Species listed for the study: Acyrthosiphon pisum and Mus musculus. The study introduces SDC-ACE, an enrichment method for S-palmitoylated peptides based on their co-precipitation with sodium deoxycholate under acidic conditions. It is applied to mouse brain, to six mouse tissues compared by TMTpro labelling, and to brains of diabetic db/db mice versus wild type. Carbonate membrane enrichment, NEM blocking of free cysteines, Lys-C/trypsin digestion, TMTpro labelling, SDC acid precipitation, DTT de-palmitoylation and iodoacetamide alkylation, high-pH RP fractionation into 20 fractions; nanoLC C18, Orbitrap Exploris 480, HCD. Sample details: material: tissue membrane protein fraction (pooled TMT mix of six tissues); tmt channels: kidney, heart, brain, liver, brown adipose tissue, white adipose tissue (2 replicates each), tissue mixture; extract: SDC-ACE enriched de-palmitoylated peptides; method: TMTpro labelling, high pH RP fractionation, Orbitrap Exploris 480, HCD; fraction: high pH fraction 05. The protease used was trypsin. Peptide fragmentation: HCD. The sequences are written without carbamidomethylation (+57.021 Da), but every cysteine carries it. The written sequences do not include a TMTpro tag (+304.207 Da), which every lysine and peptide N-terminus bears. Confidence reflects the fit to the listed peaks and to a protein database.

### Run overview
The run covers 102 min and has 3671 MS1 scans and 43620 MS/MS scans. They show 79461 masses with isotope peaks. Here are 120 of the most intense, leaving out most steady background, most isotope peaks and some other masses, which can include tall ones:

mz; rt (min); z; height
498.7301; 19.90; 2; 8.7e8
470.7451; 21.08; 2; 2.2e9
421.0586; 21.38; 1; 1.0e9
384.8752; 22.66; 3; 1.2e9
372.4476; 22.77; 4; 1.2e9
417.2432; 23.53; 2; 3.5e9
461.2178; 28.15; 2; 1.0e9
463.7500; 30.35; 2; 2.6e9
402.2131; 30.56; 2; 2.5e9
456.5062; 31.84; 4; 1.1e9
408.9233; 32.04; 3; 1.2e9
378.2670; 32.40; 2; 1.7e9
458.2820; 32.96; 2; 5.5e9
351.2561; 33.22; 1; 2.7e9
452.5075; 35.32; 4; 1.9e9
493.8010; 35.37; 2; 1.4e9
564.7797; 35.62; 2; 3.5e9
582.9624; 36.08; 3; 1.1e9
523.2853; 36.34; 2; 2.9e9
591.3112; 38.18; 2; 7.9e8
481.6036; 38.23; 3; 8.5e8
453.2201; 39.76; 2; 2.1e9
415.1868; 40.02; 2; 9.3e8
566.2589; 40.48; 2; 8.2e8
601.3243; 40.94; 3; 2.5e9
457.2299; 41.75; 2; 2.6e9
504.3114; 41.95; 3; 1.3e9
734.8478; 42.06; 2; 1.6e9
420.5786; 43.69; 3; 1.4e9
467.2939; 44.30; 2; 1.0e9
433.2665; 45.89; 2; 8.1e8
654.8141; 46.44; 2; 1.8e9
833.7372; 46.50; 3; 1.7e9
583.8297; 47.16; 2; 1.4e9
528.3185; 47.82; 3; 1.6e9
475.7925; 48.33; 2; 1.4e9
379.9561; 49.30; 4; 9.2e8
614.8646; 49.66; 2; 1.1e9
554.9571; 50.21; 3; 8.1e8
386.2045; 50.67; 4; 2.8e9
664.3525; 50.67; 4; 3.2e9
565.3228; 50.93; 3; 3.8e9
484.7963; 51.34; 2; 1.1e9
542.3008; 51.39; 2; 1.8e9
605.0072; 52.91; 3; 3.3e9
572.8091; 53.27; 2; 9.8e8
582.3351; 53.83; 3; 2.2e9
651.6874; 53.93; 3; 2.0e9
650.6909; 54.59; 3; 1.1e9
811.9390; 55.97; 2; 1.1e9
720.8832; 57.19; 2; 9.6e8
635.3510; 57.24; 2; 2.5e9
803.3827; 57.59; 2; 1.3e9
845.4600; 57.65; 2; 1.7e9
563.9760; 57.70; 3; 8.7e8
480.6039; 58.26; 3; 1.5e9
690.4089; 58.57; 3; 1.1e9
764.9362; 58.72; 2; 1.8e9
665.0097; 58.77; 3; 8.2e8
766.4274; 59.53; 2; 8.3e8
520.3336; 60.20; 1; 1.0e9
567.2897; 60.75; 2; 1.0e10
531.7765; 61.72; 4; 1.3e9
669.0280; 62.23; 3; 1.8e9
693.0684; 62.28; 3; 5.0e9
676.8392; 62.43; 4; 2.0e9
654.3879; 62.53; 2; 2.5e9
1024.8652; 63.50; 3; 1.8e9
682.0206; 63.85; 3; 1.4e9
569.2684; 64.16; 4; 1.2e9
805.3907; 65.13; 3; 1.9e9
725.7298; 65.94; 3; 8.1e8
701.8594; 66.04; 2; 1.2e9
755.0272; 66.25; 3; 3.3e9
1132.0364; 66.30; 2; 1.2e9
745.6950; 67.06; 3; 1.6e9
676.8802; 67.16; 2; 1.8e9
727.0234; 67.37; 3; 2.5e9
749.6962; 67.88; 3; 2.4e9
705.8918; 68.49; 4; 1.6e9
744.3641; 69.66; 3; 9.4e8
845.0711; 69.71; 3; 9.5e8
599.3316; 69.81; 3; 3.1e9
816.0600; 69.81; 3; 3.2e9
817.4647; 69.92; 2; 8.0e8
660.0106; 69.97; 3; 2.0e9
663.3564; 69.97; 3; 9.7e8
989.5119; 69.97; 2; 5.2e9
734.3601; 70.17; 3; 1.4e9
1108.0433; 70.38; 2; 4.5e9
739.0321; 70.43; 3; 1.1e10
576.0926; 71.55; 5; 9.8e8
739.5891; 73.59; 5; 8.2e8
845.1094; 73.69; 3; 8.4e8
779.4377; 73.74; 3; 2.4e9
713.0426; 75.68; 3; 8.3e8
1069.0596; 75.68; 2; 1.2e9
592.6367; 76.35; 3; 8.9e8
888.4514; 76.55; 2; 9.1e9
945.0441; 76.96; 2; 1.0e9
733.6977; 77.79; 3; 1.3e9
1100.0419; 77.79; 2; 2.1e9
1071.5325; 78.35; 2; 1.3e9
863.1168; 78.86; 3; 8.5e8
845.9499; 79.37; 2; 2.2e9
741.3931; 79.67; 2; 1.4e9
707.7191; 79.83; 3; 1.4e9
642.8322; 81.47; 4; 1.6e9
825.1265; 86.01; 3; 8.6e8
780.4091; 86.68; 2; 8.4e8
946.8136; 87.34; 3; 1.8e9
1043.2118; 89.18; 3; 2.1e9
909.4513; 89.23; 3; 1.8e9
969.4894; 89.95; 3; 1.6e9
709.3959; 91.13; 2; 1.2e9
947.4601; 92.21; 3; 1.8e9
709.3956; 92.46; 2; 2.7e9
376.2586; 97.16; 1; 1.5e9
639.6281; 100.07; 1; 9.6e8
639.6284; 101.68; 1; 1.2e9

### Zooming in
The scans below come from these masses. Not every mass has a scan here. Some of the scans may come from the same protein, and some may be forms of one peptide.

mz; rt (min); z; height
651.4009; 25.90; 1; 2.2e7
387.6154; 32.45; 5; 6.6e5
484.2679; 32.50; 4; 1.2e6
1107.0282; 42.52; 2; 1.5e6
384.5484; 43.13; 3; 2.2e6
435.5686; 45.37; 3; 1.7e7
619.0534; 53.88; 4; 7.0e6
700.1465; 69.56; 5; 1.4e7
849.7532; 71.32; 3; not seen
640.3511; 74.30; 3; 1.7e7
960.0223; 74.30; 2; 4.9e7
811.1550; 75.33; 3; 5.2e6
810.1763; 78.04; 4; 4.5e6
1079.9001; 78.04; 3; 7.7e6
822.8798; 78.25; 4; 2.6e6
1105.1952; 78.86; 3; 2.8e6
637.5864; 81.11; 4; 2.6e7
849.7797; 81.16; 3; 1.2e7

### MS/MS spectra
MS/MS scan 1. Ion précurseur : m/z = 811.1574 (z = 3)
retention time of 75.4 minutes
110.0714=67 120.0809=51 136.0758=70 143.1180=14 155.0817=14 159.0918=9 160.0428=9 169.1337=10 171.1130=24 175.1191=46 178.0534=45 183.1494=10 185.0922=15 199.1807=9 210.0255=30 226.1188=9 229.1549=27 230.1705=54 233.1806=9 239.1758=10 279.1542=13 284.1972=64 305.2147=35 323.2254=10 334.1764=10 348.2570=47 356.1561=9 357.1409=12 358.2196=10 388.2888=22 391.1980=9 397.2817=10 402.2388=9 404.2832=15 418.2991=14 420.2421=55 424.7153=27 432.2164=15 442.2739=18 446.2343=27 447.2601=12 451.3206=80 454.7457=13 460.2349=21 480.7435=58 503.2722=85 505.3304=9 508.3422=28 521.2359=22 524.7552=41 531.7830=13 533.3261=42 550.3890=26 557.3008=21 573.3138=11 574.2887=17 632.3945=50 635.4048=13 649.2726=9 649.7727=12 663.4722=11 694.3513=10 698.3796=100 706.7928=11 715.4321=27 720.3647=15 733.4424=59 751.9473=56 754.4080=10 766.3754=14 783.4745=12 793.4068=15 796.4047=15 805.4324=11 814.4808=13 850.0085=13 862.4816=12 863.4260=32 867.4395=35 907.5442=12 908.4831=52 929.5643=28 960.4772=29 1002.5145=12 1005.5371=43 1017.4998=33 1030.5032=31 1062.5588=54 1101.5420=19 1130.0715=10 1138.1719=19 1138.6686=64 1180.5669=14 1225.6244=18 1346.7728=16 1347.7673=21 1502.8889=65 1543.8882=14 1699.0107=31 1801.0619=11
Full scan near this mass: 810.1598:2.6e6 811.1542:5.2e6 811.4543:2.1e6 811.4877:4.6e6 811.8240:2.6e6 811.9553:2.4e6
Plausible peptides:
#1 DIVTPVPQEEVKTVIR [moderate]
Peak assignments: y1 (175.1191) | cleaved tag (305.2147) | b1 (420.2421) | a2 (505.3304) | b2 (533.3261) | b3 (632.3945) | b4-H2O (715.4321) | b4 (733.4424) | y10(2+) (751.9473) | y12(2+) (850.0085) | b6 (929.5643) | y10 (1502.8889) | y12 (1699.0107)

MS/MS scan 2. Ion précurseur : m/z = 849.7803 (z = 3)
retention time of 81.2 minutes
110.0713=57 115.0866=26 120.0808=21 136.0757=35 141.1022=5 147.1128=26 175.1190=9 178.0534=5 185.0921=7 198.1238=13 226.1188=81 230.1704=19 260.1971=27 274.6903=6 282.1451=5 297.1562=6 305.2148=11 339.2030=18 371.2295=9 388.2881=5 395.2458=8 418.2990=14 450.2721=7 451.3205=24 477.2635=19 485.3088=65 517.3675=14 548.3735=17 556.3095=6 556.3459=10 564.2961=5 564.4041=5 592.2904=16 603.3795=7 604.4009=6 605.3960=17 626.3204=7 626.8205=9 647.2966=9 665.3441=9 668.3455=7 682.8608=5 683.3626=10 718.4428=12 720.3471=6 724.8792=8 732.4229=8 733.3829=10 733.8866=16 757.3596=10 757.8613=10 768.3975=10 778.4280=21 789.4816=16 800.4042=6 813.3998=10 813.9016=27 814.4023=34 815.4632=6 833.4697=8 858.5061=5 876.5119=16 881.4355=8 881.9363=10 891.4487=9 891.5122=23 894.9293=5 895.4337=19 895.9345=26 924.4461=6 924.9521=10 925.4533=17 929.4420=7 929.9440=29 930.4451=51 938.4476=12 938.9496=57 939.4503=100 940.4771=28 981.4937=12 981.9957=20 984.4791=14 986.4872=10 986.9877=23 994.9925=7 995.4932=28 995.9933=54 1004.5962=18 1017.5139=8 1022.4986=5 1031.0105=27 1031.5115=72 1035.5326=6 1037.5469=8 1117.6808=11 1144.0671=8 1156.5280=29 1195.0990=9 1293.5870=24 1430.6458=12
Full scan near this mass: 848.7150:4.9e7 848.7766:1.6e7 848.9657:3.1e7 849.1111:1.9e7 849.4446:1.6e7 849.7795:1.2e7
Plausible peptides:
#1 SGDTLLLLHHGDFSAEEVFR [very strong]
Peak assignments: Imm-H (110.0713) | Imm-F (120.0808) | y1 (175.1190) | cleaved tag (305.2148) | b3 (564.2961) | y11(2+) (647.2966) | b4 (665.3441) | b5 (778.4280) | b6 (891.5122) | y8 (984.4791) | b7 (1004.5962) | b8 (1117.6808) | y10 (1156.5280) | y11 (1293.5870) | y12 (1430.6458)

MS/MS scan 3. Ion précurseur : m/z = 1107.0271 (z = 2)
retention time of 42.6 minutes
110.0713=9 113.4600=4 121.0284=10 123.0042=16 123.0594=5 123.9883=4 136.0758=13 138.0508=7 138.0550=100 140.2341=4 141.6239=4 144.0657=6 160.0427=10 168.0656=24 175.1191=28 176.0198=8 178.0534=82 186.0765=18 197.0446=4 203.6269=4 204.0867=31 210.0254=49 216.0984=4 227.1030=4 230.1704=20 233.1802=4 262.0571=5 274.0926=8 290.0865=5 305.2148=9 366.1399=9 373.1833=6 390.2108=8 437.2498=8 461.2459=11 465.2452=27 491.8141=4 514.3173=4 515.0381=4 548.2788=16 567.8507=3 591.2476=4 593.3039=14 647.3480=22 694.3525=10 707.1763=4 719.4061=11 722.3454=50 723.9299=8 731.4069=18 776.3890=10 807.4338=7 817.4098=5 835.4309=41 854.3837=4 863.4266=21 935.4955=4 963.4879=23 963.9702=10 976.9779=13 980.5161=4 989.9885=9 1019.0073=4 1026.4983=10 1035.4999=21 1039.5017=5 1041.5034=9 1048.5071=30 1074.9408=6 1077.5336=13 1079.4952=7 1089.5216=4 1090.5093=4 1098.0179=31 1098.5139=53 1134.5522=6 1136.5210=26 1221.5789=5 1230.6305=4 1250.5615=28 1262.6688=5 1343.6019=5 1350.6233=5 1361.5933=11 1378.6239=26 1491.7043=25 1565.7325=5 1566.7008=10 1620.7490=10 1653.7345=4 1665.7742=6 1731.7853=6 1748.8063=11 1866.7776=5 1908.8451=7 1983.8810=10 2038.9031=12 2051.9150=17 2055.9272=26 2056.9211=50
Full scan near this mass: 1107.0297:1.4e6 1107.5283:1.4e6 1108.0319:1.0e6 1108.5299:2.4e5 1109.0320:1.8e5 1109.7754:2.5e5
Plausible peptides:
#1 CQEIQNGSESEVSASQR [very strong]
Peak assignments: y1 (175.1191) | SQ internal (216.0984) | cleaved tag (305.2148) | y3-NH3 (373.1833) | y3 (390.2108) | a1 (437.2498) | y4 (461.2459) | b1 (465.2452) | y5 (548.2788) | b2 (593.3039) | y6 (647.3480) | a3 (694.3525) | b3 (722.3454) | y7 (776.3890) | a4 (807.4338) | b4 (835.4309) | y8 (863.4266) | a5 (935.4955) | b5 (963.4879) | b6 (1077.5336) | y10 (1079.4952) | precursor-H2O(2+) (1098.0179) | precursor-NH3(2+) (1098.5139) | b7 (1134.5522) | y11 (1136.5210) | b8 (1221.5789) | y12 (1250.5615) | b9 (1350.6233) | y13-NH3 (1361.5933) | y13 (1378.6239) | y14 (1491.7043) | b11 (1566.7008) | y15 (1620.7490) | b12 (1665.7742) | y16-NH3 (1731.7853) | y16 (1748.8063)

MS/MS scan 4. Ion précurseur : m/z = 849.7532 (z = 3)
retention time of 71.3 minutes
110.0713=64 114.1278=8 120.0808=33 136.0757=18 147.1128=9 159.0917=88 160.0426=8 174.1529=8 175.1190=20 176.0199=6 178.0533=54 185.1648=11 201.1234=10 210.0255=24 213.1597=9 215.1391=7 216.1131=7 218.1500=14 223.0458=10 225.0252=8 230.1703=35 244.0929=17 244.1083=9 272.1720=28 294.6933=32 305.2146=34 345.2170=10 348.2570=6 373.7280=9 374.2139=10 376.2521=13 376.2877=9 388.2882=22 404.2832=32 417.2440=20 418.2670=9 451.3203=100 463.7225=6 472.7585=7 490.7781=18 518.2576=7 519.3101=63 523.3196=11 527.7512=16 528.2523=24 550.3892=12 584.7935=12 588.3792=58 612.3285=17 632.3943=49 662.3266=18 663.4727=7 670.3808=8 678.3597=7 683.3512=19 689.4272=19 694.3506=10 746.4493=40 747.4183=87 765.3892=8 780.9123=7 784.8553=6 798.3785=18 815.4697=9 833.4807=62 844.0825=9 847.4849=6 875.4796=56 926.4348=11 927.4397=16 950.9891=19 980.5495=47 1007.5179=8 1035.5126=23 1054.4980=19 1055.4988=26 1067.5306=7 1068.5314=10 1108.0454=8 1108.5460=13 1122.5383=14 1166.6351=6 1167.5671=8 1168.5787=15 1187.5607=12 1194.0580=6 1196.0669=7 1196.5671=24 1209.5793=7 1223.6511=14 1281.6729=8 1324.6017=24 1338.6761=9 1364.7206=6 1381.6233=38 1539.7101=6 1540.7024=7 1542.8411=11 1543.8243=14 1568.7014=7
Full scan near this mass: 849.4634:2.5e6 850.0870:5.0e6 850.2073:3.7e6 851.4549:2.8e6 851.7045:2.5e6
Plausible peptides:
#1 VDIDQCSSDGWFSGTHK [very strong]
Peak assignments: Imm-H (110.0713) | Imm-F (120.0808) | Imm-W (159.0917) | GW-CO internal (216.1131) | DQ internal (244.0929) | GW internal (244.1083) | y2(2+) (294.6933) | cleaved tag (305.2146) | y3(2+) (345.2170) | y4(2+) (373.7280) | a1 (376.2877) | b1 (404.2832) | y5(2+) (417.2440) | y1 (451.3203) | y6(2+) (490.7781) | b2 (519.3101) | y2 (588.3792) | y8(2+) (612.3285) | b3 (632.3943) | y3 (689.4272) | y4 (746.4493) | b4 (747.4183) | y5-H2O (815.4697) | y5 (833.4807) | precursor-NH3(3+) (844.0825) | a5 (847.4849) | b5 (875.4796) | y6 (980.5495) | a6 (1007.5179) | b6 (1035.5126) | b7 (1122.5383) | y7 (1166.6351) | b8 (1209.5793) | y8 (1223.6511) | b9 (1324.6017) | y9 (1338.6761) | b10 (1381.6233)

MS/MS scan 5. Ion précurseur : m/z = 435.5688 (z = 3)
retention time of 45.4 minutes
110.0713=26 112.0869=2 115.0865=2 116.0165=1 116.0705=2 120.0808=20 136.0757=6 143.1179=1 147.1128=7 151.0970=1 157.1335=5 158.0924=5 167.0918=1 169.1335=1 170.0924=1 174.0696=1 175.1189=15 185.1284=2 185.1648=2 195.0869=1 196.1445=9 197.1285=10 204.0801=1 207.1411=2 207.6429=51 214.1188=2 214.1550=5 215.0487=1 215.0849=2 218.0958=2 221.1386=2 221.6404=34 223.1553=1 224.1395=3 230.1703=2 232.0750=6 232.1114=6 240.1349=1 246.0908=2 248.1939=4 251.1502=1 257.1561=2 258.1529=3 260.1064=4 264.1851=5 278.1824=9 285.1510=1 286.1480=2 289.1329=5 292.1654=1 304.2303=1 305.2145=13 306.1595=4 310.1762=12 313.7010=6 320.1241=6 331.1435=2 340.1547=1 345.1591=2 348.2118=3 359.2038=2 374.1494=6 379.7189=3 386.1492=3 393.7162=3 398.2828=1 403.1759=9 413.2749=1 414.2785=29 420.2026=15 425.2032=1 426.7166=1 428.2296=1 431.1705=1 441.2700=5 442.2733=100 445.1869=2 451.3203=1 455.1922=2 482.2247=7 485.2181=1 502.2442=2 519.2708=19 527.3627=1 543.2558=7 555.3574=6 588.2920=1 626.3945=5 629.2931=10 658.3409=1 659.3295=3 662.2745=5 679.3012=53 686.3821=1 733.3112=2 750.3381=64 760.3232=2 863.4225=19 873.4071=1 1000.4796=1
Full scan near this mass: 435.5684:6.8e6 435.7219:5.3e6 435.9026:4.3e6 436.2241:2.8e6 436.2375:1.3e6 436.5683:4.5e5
Plausible peptides:
#1 HLACVNMR [very strong]
Peak assignments: Imm-H (110.0713) | Imm-R-NH3 (112.0869) | LA-CO internal (157.1335) | y1-NH3 (158.0924) | y1 (175.1189) | LA internal (185.1284) | AC-CO internal (204.0801) | VN internal (214.1188) | NM-CO internal (218.0958) | b1(2+) (221.6404) | AC internal (232.0750) | CV-CO internal (232.1114) | NM internal (246.0908) | CV internal (260.1064) | b2(2+) (278.1824) | y2-NH3 (289.1329) | cleaved tag (305.2145) | y2 (306.1595) | b3(2+) (313.7010) | ACV internal (331.1435) | y5(2+) (340.1547) | LAC internal (345.1591) | CVN internal (374.1494) | b4(2+) (393.7162) | y3-NH3 (403.1759) | a1 (414.2785) | y3 (420.2026) | b1 (442.2733) | ACVN internal (445.1869) | y4-NH3 (502.2442) | y4 (519.2708) | a2 (527.3627) | b2 (555.3574) | b3 (626.3945) | y5-NH3 (662.2745) | y5 (679.3012) | y6-NH3 (733.3112) | y6 (750.3381) | y7 (863.4225)

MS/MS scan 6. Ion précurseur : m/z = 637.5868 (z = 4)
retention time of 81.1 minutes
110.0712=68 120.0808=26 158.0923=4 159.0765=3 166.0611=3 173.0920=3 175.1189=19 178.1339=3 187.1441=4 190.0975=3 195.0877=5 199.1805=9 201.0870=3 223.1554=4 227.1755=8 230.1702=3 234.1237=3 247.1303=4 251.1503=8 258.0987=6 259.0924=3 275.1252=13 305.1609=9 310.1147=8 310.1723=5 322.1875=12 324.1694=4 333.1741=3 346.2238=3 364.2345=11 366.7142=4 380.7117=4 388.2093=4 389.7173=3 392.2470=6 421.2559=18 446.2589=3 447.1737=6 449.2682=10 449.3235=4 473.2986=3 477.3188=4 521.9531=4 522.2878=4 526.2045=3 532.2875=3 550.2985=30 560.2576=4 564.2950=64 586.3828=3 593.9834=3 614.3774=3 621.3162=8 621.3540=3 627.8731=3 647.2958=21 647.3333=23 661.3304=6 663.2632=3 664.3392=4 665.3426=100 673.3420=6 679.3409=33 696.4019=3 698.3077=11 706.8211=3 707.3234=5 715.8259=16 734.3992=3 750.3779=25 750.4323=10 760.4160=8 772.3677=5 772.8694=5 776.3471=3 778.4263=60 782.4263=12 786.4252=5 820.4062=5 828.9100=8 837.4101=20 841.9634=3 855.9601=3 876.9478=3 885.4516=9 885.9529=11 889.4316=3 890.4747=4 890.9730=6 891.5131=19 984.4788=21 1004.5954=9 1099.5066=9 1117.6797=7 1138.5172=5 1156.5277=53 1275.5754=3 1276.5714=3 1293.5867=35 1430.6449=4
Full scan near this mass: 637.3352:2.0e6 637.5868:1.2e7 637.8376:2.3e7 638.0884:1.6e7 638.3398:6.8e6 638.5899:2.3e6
Same neutral mass as scan 2, in a different charge state and at about the same time. Shared peaks include scan 2's b7, b8, y1, y8, y10, y11, y11(2+) and y12.
Plausible peptides:
#1 SGDTLLLLHHGDFSAEEVFR [very strong]
Peak assignments: Imm-H (110.0712) | Imm-F (120.0808) | y1-NH3 (158.0923) | SA internal (159.0765) | AE-CO internal (173.0920) | y1 (175.1189) | HG internal (195.0877) | LL-CO internal (199.1805) | AE internal (201.0870) | LH-CO internal (223.1554) | LL internal (227.1755) | HH-CO internal (247.1303) | LH internal (251.1503) | EE internal (259.0924) | HH internal (275.1252) | y2-NH3 (305.1609) | HGD internal (310.1147) | y2 (322.1875) | LLH internal (364.2345) | LHH internal (388.2093) | b1 (392.2470) | y3 (421.2559) | HHGD internal (447.1737) | b2 (449.2682) | LLLH internal (477.3188) | b12(3+) (521.9531) | b12(3+) M+1 (522.2878) | y4-H2O (532.2875) | y4 (550.2985) | b3 (564.2950) | b9(2+) (627.8731) | y11(2+) (647.2958) | b4-H2O (647.3333) | y5-H2O (661.3304) | b4 (665.3426) | y5 (679.3409) | b10(2+) (696.4019) | y12-H2O(2+) (706.8211) | y12-H2O(2+) M+1 (707.3234) | y12(2+) (715.8259) | y6 (750.3779) | a5 (750.4323) | b5-H2O (760.4160) | y13(2+) (772.3677) | y13(2+) M+1 (772.8694) | b5 (778.4263) | b12(2+) (782.4263) | y14(2+) (828.9100) | y7 (837.4101) | b13(2+) (855.9601) | y15(2+) (885.4516) | y15(2+) M+1 (885.9529) | b14-H2O(2+) (890.4747) | b14-H2O(2+) M+1 (890.9730) | b6 (891.5131) | y8 (984.4788) | b7 (1004.5954) | y9 (1099.5066) | b8 (1117.6797) | y10-H2O (1138.5172) | y10 (1156.5277) | y11-H2O (1275.5754) | y11-H2O M+1 (1276.5714) | y11 (1293.5867) | y12 (1430.6449)

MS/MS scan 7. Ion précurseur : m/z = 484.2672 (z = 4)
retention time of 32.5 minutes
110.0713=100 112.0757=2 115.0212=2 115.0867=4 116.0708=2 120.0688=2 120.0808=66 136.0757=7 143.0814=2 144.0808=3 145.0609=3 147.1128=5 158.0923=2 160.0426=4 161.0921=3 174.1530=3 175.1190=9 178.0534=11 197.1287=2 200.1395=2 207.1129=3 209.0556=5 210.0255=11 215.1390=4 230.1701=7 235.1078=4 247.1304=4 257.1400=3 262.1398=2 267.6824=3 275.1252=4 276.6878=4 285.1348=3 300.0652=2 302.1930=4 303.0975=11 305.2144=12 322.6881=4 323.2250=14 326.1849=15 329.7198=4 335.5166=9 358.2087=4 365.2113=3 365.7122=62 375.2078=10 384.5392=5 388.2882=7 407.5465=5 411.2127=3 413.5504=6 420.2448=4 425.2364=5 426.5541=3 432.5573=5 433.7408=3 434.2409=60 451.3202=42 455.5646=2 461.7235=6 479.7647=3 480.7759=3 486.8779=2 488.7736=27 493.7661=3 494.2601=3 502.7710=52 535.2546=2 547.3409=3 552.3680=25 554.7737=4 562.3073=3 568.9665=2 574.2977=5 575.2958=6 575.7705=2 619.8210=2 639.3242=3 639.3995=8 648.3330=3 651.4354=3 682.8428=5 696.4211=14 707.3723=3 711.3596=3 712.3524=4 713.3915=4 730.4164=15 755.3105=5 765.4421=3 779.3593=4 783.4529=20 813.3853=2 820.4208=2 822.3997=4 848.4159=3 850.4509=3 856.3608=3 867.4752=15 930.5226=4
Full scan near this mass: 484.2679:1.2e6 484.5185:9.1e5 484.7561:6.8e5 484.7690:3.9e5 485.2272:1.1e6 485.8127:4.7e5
Plausible peptides:
#1 RGPDHHFSGSTK [very strong]
Peak assignments: Imm-H (110.0713) | Imm-F (120.0808) | SG internal (145.0609) | FS-CO internal (207.1129) | FS internal (235.1078) | HH-CO internal (247.1304) | HF-CO internal (257.1400) | y2-H2O(2+) (267.6824) | HH internal (275.1252) | y2(2+) (276.6878) | HF internal (285.1348) | cleaved tag (305.2144) | b6(3+) (335.5166) | b4(2+) (365.7122) | b7(3+) (384.5392) | b8(3+) (413.5504) | b5-H2O(2+) (425.2364) | b9(3+) (432.5573) | b5(2+) (434.2409) | y1 (451.3202) | precursor-H2O(4+) (479.7647) | b6-H2O(2+) (493.7661) | b6-NH3(2+) (494.2601) | b6(2+) (502.7710) | y2 (552.3680) | b8(2+) (619.8210) | b9-H2O(2+) (639.3242) | y3 (639.3995) | b9(2+) (648.3330) | b10-H2O(2+) (682.8428) | y4 (696.4211) | b4-NH3 (713.3915) | b4 (730.4164) | y5-H2O (765.4421) | y5 (783.4529) | b5-NH3 (850.4509) | b5 (867.4752) | y6 (930.5226)

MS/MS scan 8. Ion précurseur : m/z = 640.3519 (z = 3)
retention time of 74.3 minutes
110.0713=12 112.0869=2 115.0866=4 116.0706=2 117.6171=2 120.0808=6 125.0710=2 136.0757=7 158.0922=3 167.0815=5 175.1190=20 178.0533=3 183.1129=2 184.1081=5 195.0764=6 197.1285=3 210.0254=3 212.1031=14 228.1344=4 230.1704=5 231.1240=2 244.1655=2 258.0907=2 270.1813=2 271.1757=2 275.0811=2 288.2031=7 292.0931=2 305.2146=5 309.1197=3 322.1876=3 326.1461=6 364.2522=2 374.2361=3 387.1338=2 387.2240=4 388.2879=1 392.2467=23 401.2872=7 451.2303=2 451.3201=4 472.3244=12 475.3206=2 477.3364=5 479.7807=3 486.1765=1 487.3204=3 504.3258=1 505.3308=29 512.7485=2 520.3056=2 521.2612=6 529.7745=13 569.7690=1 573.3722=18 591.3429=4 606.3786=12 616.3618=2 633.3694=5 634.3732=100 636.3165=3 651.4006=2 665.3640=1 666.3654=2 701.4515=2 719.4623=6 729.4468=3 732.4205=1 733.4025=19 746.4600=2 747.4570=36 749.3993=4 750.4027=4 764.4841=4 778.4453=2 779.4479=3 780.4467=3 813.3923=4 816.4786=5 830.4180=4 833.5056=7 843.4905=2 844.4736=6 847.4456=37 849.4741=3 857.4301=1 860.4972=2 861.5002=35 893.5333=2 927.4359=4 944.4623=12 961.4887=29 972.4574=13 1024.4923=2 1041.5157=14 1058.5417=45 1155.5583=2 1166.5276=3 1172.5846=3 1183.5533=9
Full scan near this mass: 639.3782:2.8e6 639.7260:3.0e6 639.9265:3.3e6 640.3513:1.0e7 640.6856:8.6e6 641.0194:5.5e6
Plausible peptides:
#1 SLELNPNNCTALLR [very strong]
Peak assignments: Imm-R-NH3 (112.0869) | y1-NH3 (158.0922) | y1 (175.1190) | NP-CO internal (184.1081) | NP internal (212.1031) | LN internal (228.1344) | y2-NH3 (271.1757) | NC internal (275.0811) | y2 (288.2031) | cleaved tag (305.2146) | NPN internal (326.1461) | a1 (364.2522) | b1 (392.2467) | y3 (401.2872) | y4 (472.3244) | a2 (477.3364) | PNNC internal (486.1765) | b2-H2O (487.3204) | b2 (505.3308) | y9-NH3(2+) (521.2612) | y9(2+) (529.7745) | y5 (573.3722) | a3 (606.3786) | b3-H2O (616.3618) | b3 (634.3732) | a4 (719.4623) | b4-H2O (729.4468) | y6 (733.4025) | b4 (747.4570) | y7-NH3 (830.4180) | a5 (833.5056) | b5-H2O (843.4905) | b5-NH3 (844.4736) | y7 (847.4456) | b5 (861.5002) | y8-NH3 (944.4623) | y8 (961.4887) | y9-NH3 (1041.5157) | y9 (1058.5417) | y10-NH3 (1155.5583) | y10 (1172.5846)

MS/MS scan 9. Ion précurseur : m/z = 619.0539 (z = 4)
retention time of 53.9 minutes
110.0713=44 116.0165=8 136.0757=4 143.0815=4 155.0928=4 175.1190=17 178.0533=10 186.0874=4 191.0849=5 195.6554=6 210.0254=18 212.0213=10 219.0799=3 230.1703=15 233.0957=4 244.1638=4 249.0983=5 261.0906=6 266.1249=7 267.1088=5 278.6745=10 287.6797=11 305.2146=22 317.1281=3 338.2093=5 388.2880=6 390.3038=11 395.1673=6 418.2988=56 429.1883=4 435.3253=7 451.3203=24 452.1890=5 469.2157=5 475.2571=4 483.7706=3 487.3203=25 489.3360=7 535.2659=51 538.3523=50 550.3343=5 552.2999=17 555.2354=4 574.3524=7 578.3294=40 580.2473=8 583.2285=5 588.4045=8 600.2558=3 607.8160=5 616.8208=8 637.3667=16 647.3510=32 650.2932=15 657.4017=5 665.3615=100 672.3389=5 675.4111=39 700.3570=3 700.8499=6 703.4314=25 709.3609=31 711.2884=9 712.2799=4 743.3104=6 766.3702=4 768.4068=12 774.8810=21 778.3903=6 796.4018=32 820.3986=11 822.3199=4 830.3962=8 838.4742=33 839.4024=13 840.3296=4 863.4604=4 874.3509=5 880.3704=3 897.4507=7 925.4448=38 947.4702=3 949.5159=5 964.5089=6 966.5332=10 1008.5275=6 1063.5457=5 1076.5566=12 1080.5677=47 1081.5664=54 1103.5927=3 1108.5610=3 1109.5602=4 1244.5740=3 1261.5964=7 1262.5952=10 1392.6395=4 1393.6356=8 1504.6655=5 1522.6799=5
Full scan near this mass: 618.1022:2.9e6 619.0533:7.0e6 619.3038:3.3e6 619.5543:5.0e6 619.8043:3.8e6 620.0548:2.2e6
Plausible peptides:
#1 LCSMEMGQEHQYHSK [very strong]
Peak assignments: Imm-H (110.0713) | Imm-Y (136.0757) | GQ internal (186.0874) | SM-CO internal (191.0849) | SM internal (219.0799) | ME-CO internal (233.0957) | EH-H2O internal (249.0983) | ME internal (261.0906) | HQ internal (266.1249) | EH internal (267.1088) | cleaved tag (305.2146) | MGQ internal (317.1281) | y3(2+) (338.2093) | a1 (390.3038) | QEH internal (395.1673) | b1 (418.2988) | HQY internal (429.1883) | y1 (451.3203) | GQEH internal (452.1890) | y5-NH3(2+) (475.2571) | y5(2+) (483.7706) | y2 (538.3523) | a2 (550.3343) | y6(2+) (552.2999) | b2 (578.3294) | y7-H2O(2+) (607.8160) | y7(2+) (616.8208) | a3 (637.3667) | b3-H2O (647.3510) | y3-H2O (657.4017) | b3 (665.3615) | y8-NH3(2+) (672.3389) | y3 (675.4111) | y9-H2O(2+) (700.3570) | y9-NH3(2+) (700.8499) | y9(2+) (709.3609) | y10-NH3(2+) (766.3702) | a4 (768.4068) | y10(2+) (774.8810) | b4-H2O (778.3903) | b4 (796.4018) | y11-H2O(2+) (830.3962) | y4 (838.4742) | y11(2+) (839.4024) | a5 (897.4507) | b5 (925.4448) | y5 (966.5332) | y6 (1103.5927)

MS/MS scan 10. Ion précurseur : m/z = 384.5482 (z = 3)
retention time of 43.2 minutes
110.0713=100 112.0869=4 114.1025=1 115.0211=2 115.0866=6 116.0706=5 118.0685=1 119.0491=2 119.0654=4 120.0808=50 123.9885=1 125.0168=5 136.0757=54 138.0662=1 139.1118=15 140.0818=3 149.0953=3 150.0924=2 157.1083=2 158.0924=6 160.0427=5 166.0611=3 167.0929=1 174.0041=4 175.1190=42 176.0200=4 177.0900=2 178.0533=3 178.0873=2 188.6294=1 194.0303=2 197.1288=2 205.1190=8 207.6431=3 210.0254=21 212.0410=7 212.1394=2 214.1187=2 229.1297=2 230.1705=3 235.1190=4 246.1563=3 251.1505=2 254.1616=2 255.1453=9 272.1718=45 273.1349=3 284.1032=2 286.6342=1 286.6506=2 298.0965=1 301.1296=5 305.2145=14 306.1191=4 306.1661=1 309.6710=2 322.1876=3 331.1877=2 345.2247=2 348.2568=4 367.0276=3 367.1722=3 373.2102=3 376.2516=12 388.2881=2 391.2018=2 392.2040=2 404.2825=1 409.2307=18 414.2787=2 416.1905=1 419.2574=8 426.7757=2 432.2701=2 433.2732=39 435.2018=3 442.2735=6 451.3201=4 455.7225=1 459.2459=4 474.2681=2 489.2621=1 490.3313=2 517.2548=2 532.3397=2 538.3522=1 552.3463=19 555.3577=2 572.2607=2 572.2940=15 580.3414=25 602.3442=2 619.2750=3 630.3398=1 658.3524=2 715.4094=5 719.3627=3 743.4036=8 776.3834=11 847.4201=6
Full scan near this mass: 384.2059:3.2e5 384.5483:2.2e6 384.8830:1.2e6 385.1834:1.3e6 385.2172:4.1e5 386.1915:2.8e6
Plausible peptides:
#1 AGFYHPR [very strong]
Peak assignments: Imm-H (110.0713) | Imm-R-NH3 (112.0869) | Imm-F (120.0808) | Imm-Y (136.0757) | y1-H2O (157.1083) | y1-NH3 (158.0924) | y1 (175.1190) | y3(2+) (205.1190) | HP internal (235.1190) | y2-H2O (254.1616) | y2-NH3 (255.1453) | y2 (272.1718) | YH-CO internal (273.1349) | y4(2+) (286.6506) | YH internal (301.1296) | cleaved tag (305.2145) | a1 (348.2568) | b1 (376.2516) | y3-NH3 (392.2040) | y3 (409.2307) | b2 (433.2732) | b6(2+) (489.2621) | a3 (552.3463) | y4 (572.2940) | b3 (580.3414) | a4 (715.4094) | y5 (719.3627) | b4 (743.4036) | y6 (776.3834)

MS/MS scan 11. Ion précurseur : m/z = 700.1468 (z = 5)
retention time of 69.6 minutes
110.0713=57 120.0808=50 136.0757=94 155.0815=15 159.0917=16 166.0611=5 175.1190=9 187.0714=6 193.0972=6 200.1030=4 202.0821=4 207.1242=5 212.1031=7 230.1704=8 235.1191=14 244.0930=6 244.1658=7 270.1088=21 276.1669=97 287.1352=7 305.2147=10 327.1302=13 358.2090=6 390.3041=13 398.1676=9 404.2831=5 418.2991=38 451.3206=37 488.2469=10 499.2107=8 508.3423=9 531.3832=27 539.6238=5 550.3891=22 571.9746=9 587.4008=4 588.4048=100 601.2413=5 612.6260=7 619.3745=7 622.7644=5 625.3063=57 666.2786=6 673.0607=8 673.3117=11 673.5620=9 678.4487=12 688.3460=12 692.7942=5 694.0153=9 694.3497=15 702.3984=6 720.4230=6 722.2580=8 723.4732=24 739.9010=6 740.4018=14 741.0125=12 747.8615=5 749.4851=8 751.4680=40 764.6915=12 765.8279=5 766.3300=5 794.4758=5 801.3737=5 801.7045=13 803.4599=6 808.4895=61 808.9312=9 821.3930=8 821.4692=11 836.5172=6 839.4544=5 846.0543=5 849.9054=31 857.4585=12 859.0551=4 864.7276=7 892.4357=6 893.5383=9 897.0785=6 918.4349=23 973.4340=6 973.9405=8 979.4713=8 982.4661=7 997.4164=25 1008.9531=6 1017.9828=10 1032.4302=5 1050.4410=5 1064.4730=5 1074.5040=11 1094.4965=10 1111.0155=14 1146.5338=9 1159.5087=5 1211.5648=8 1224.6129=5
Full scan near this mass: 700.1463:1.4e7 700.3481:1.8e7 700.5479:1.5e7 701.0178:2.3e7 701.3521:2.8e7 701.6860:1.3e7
Plausible peptides:
#1 LLGYGPGDQAGEAQHGFLLRDPCDHPDTR [very strong]
Peak assignments: Imm-H (110.0713) | Imm-F (120.0808) | Imm-Y (136.0757) | GP internal (155.0815) | y1 (175.1190) | GE internal (187.0714) | QA internal (200.1030) | HP-CO internal (207.1242) | GPG internal (212.1031) | HP internal (235.1191) | DQ internal (244.0930) | PGD internal (270.1088) | y2 (276.1669) | cleaved tag (305.2147) | GPGD internal (327.1302) | a1 (390.3041) | PGDQ internal (398.1676) | b1 (418.2991) | y4 (488.2469) | y8(2+) (499.2107) | b2 (531.3832) | b3 (588.4048) | y15(3+) (612.6260) | y5 (625.3063) | PCDHPD internal (722.2580) | a4 (723.4732) | y19(3+) (741.0125) | y12(2+) (747.8615) | b4 (751.4680) | y20(3+) (764.6915) | b5 (808.4895) | y13(2+) (821.3930) | y14(2+) (849.9054) | y23(3+) (864.7276) | y24(3+) (897.0785) | y15(2+) (918.4349) | y16(2+) (982.4661) | y8 (997.4164) | y17(2+) (1017.9828) | y19(2+) (1111.0155) | y20(2+) (1146.5338)

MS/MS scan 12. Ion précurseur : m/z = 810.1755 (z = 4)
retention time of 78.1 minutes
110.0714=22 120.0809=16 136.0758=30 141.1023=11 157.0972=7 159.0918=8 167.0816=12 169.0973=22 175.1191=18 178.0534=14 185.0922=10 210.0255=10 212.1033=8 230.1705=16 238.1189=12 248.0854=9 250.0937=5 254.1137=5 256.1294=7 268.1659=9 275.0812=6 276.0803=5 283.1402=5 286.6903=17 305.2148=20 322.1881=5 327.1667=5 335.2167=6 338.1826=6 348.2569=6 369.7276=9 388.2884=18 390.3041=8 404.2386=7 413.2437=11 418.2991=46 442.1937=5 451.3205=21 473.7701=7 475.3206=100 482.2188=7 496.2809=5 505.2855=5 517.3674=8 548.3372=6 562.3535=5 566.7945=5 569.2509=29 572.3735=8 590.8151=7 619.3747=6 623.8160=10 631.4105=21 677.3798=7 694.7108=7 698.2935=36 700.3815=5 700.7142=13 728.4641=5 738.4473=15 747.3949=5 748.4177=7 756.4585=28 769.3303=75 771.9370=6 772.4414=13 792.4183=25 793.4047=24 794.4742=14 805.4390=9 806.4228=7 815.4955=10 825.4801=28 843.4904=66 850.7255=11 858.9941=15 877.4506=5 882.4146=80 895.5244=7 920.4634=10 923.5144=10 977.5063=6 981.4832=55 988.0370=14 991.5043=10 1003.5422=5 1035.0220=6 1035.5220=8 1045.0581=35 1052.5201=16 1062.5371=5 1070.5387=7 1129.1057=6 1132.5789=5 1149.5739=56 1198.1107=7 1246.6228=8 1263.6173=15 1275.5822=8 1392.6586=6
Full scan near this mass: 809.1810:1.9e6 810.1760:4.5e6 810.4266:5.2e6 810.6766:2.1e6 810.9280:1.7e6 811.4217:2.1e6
Plausible peptides:
#1 LGPPSSPSAADKEENPAVLAESCFR [very strong]
Peak assignments: Imm-F (120.0809) | PA-CO internal (141.1023) | PS-CO internal (157.0972) | PS-H2O internal (167.0816) | PA internal (169.0973) | y1 (175.1191) | PS internal (185.0922) | NP internal (212.1033) | PSA-H2O internal (238.1189) | PSA internal (256.1294) | PAV internal (268.1659) | NPA internal (283.1402) | cleaved tag (305.2148) | y2 (322.1881) | PSAA internal (327.1667) | a1 (390.3041) | b1 (418.2991) | PSAAD internal (442.1937) | b2 (475.3206) | y3 (482.2188) | DK internal (548.3372) | KE internal (562.3535) | y4 (569.2509) | b3 (572.3735) | ADK internal (619.3747) | DKE internal (677.3798) | y5 (698.2935) | a5 (728.4641) | b5-H2O (738.4473) | ADKE internal (748.4177) | b5 (756.4585) | y6 (769.3303) | KEEN internal (805.4390) | DKEE internal (806.4228) | a6 (815.4955) | b6-H2O (825.4801) | b6 (843.4904) | b12(2+) (858.9941) | y7 (882.4146) | b13(2+) (923.5144) | y14(2+) (977.5063) | y8 (981.4832) | b14(2+) (988.0370) | y15(2+) (1035.0220) | y15(2+) M+1 (1035.5220) | b15(2+) (1045.0581) | y9 (1052.5201) | y16(2+) (1070.5387) | b17(2+) (1129.1057) | y10 (1149.5739) | y11 (1263.6173) | y12 (1392.6586)

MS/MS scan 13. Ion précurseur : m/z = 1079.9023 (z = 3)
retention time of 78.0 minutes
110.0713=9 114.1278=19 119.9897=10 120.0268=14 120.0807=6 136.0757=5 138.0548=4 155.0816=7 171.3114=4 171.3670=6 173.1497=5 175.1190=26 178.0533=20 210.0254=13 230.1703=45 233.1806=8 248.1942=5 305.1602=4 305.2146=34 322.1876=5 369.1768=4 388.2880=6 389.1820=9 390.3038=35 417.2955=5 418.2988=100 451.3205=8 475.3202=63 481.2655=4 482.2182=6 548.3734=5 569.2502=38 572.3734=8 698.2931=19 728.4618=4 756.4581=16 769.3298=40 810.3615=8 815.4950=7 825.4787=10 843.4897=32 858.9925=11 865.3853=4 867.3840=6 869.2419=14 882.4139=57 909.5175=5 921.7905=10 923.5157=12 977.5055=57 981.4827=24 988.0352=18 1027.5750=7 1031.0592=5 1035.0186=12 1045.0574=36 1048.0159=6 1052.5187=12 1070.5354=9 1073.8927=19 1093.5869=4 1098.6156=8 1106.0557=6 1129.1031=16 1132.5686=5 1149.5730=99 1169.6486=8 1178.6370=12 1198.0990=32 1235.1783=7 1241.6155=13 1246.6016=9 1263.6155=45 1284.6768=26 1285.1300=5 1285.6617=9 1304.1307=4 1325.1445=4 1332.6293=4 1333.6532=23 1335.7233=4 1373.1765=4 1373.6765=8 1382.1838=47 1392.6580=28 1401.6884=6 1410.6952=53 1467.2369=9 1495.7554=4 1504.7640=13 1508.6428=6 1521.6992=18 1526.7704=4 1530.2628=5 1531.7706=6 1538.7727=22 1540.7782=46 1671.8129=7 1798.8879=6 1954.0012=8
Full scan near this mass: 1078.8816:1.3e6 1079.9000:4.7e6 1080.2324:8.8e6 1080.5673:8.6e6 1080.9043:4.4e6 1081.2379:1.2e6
The same neutral mass as scan 12, in a different charge state and at about the same time. The peaks in common include scan 12's y8, y9, y10, y11, y12, y14(2+), y15(2+) and y16(2+).
Plausible peptides:
#1 LGPPSSPSAADKEENPAVLAESCFR [strong]
Peak assignments: Imm-F (120.0807) | GP internal (155.0816) | y1 (175.1190) | y2-NH3 (305.1602) | cleaved tag (305.2146) | y2 (322.1876) | PPSS internal (369.1768) | a1 (390.3038) | b1 (418.2988) | b2 (475.3202) | y3 (482.2182) | y4 (569.2502) | b3 (572.3734) | y5 (698.2931) | a5 (728.4618) | b5 (756.4581) | y6 (769.3298) | a6 (815.4950) | b6-H2O (825.4787) | b6 (843.4897) | b12(2+) (858.9925) | y7-NH3 (865.3853) | y7 (882.4139) | y23(3+) (921.7905) | b13(2+) (923.5157) | y14(2+) (977.5055) | y8 (981.4827) | b14(2+) (988.0352) | b8 (1027.5750) | y15(2+) (1035.0186) | b15(2+) (1045.0574) | y9 (1052.5187) | y16(2+) (1070.5354) | precursor-H2O(3+) (1073.8927) | b16(2+) (1093.5869) | b9 (1098.6156) | y17(2+) (1106.0557) | b17(2+) (1129.1031) | y10 (1149.5730) | b10 (1169.6486) | b18(2+) (1178.6370) | y19(2+) (1198.0990) | b19(2+) (1235.1783) | y20(2+) (1241.6155) | y11 (1263.6155) | b11 (1284.6768) | y21(2+) (1285.1300) | y22-NH3(2+) (1325.1445) | y22(2+) (1333.6532) | y23-H2O(2+) (1373.1765) | y23-NH3(2+) (1373.6765) | y23(2+) (1382.1838) | y12 (1392.6580) | y24-H2O(2+) (1401.6884) | y24(2+) (1410.6952) | y13 (1521.6992) | y14 (1954.0012)

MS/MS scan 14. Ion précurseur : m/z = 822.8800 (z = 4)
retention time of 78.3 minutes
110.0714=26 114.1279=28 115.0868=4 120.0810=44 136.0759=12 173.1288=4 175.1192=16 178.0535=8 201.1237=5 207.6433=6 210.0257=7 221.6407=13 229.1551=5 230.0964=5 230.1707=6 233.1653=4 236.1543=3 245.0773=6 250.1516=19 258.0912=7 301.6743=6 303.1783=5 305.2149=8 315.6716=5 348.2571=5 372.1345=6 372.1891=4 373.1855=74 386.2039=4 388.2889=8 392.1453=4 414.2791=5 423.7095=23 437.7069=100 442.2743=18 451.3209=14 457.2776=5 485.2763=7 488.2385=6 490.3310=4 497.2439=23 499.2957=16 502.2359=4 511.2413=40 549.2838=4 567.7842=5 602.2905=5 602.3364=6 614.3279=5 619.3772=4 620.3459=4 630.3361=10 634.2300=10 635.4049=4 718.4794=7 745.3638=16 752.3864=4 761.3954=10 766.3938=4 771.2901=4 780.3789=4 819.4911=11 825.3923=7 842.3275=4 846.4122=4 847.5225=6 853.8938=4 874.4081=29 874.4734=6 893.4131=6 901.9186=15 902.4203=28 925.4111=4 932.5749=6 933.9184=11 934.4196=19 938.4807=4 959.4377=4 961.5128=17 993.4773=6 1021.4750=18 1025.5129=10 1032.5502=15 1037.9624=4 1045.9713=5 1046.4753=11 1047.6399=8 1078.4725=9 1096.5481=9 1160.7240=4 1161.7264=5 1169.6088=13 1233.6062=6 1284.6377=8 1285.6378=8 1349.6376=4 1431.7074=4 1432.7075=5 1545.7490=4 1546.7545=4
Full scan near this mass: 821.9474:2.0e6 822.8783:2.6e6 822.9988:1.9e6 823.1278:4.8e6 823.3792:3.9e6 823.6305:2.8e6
Plausible peptides:
#1 HGMDEFISSNPCNFDHASLFEM[Oxidation]VQR [very strong]
Peak assignments: Imm-H (110.0714) | Imm-F (120.0810) | IS-CO internal (173.1288) | y1 (175.1192) | IS internal (201.1237) | b1(2+) (221.6407) | PC-CO internal (230.0964) | DE internal (245.0773) | b2(2+) (250.1516) | PC internal (258.0912) | y2 (303.1783) | cleaved tag (305.2149) | b3(2+) (315.6716) | NPC internal (372.1345) | b4(2+) (373.1855) | DEF internal (392.1453) | a1 (414.2791) | b5(2+) (437.7069) | b1 (442.2743) | b2 (499.2957) | b6-H2O(2+) (502.2359) | b6(2+) (511.2413) | y4 (549.2838) | b7(2+) (567.7842) | b8-H2O(2+) (602.2905) | a3 (602.3364) | y5-CH4SO (614.3279) | b3 (630.3361) | PCNFD internal (634.2300) | b4 (745.3638) | y6-CH4SO (761.3954) | PCNFDH internal (771.2901) | y6 (825.3923) | a5 (846.4122) | b5 (874.4081) | y15-CH4SO(2+) (901.9186) | y15-CH4SO(2+) M+1 (902.4203) | y15-NH3(2+) (925.4111) | y15(2+) (933.9184) | y15(2+) M+1 (934.4196) | y7 (938.4807) | y8-CH4SO (961.5128) | a6 (993.4773) | b6 (1021.4750) | y8 (1025.5129) | y9-CH4SO (1032.5502) | y9 (1096.5481) | y10-CH4SO (1169.6088) | y10 (1233.6062) | y11-CH4SO (1284.6377) | y11-CH4SO M+1 (1285.6378) | y12-CH4SO (1431.7074) | y12-CH4SO M+1 (1432.7075) | y13-CH4SO (1545.7490) | y13-CH4SO M+1 (1546.7545)

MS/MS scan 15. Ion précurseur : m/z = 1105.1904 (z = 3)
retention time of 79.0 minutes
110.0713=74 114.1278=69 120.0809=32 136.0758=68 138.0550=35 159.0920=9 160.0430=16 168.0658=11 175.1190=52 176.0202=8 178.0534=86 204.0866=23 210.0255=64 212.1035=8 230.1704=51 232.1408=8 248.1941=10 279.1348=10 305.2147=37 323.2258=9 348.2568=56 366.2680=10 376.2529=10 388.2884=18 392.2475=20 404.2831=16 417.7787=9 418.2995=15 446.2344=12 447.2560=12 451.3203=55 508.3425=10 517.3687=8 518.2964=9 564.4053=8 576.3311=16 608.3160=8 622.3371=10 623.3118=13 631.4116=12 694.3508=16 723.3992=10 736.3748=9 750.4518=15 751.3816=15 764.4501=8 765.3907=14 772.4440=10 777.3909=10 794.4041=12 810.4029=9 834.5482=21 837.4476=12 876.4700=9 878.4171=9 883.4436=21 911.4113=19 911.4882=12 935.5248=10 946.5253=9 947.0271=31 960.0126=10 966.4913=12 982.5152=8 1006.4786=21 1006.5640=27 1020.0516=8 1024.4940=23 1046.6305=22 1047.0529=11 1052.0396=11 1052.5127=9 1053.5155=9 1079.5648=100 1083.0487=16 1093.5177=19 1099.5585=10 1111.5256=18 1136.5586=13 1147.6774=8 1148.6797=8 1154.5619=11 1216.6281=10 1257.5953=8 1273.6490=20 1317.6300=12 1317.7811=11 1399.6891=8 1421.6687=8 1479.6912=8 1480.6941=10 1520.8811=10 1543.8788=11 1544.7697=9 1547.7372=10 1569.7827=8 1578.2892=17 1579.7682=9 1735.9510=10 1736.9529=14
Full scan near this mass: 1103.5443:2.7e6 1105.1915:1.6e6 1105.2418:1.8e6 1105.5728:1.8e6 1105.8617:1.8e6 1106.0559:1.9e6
Plausible peptides:
#1 VGDFNESTYYM[Oxidation]EGNLGHPVFQTQFGR [very strong]
Peak assignments: Imm-H (110.0713) | Imm-F (120.0809) | Imm-Y (136.0758) | y1 (175.1190) | y2 (232.1408) | cleaved tag (305.2147) | b1 (404.2831) | b3 (576.3311) | y5 (608.3160) | b4 (723.3992) | y6 (736.3748) | b5 (837.4476) | y7 (883.4436) | b6 (966.4913) | y8 (982.5152) | b7 (1053.5155) | y9 (1079.5648) | b8-H2O (1136.5586) | b8 (1154.5619) | y10 (1216.6281) | y11 (1273.6490) | b9 (1317.6300) | b10 (1480.6941)
Likely interfering peptide: STEECLSYFGVSETTGLTPDQVKR, 3+, precursor 1104.91. Ions: b3 (622.3371) | b4 (751.3816) | y4 (834.5482) | b5 (911.4113) | b6 (1024.4940) | y6 (1046.6305) | b7 (1111.5256) | y7 (1147.6774) | y9 (1317.7811) | b9 (1421.6687) | y13 (1735.9510)

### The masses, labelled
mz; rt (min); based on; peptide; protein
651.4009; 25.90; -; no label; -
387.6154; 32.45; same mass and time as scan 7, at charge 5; RGPDHHFSGSTK; Gpr158
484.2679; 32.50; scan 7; RGPDHHFSGSTK; Gpr158
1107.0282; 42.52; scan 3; CQEIQNGSESEVSASQR; Sugt1
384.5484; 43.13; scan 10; AGFYHPR; Gpr158
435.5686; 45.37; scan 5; HLACVNMR; Amdhd1
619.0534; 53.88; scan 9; LCSMEMGQEHQYHSK; Cadps
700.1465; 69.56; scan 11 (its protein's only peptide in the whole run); LLGYGPGDQAGEAQHGFLLRDPCDHPDTR; Cmpk2 (rests on one peptide)
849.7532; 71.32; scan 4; VDIDQCSSDGWFSGTHK; Gpr158
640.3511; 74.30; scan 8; SLELNPNNCTALLR; Sugt1
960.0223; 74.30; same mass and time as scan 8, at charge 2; SLELNPNNCTALLR; Sugt1
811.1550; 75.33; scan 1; DIVTPVPQEEVKTVIR (uncertain); Cadps, if the peptide is right
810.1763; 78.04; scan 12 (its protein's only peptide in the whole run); LGPPSSPSAADKEENPAVLAESCFR; Efr3a (rests on one peptide)
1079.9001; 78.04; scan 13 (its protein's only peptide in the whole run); LGPPSSPSAADKEENPAVLAESCFR; Efr3a (rests on one peptide)
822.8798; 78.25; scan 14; HGMDEFISSNPCNFDHASLFEM[Oxidation]VQR; Cadps
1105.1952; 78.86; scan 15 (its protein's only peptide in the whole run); VGDFNESTYYM[Oxidation]EGNLGHPVFQTQFGR; Upb1 (rests on one peptide)
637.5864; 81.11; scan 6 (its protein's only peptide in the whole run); SGDTLLLLHHGDFSAEEVFR; Tmem43 (rests on one peptide)
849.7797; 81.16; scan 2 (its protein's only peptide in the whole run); SGDTLLLLHHGDFSAEEVFR; Tmem43 (rests on one peptide)

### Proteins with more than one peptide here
- Scans 3 and 8: 2 peptides of Protein SGT1 homolog (Sugt1, Q9CX34). These scans cover residues 71-84 and 122-138 of its 336 residues.
- Scans 4, 7 and 10: 3 peptides of Metabotropic glycine receptor (Gpr158, Q8C419). These scans cover residues 313-329, 356-362 and 372-383 of its 1200 residues.
- Scans 9 and 14: 2 peptides of Calcium-dependent secretion activator 1 (Cadps, Q80TJ1). These scans cover residues 665-689 and 1153-1167 of its 1355 residues. Scan 1 may belong here too.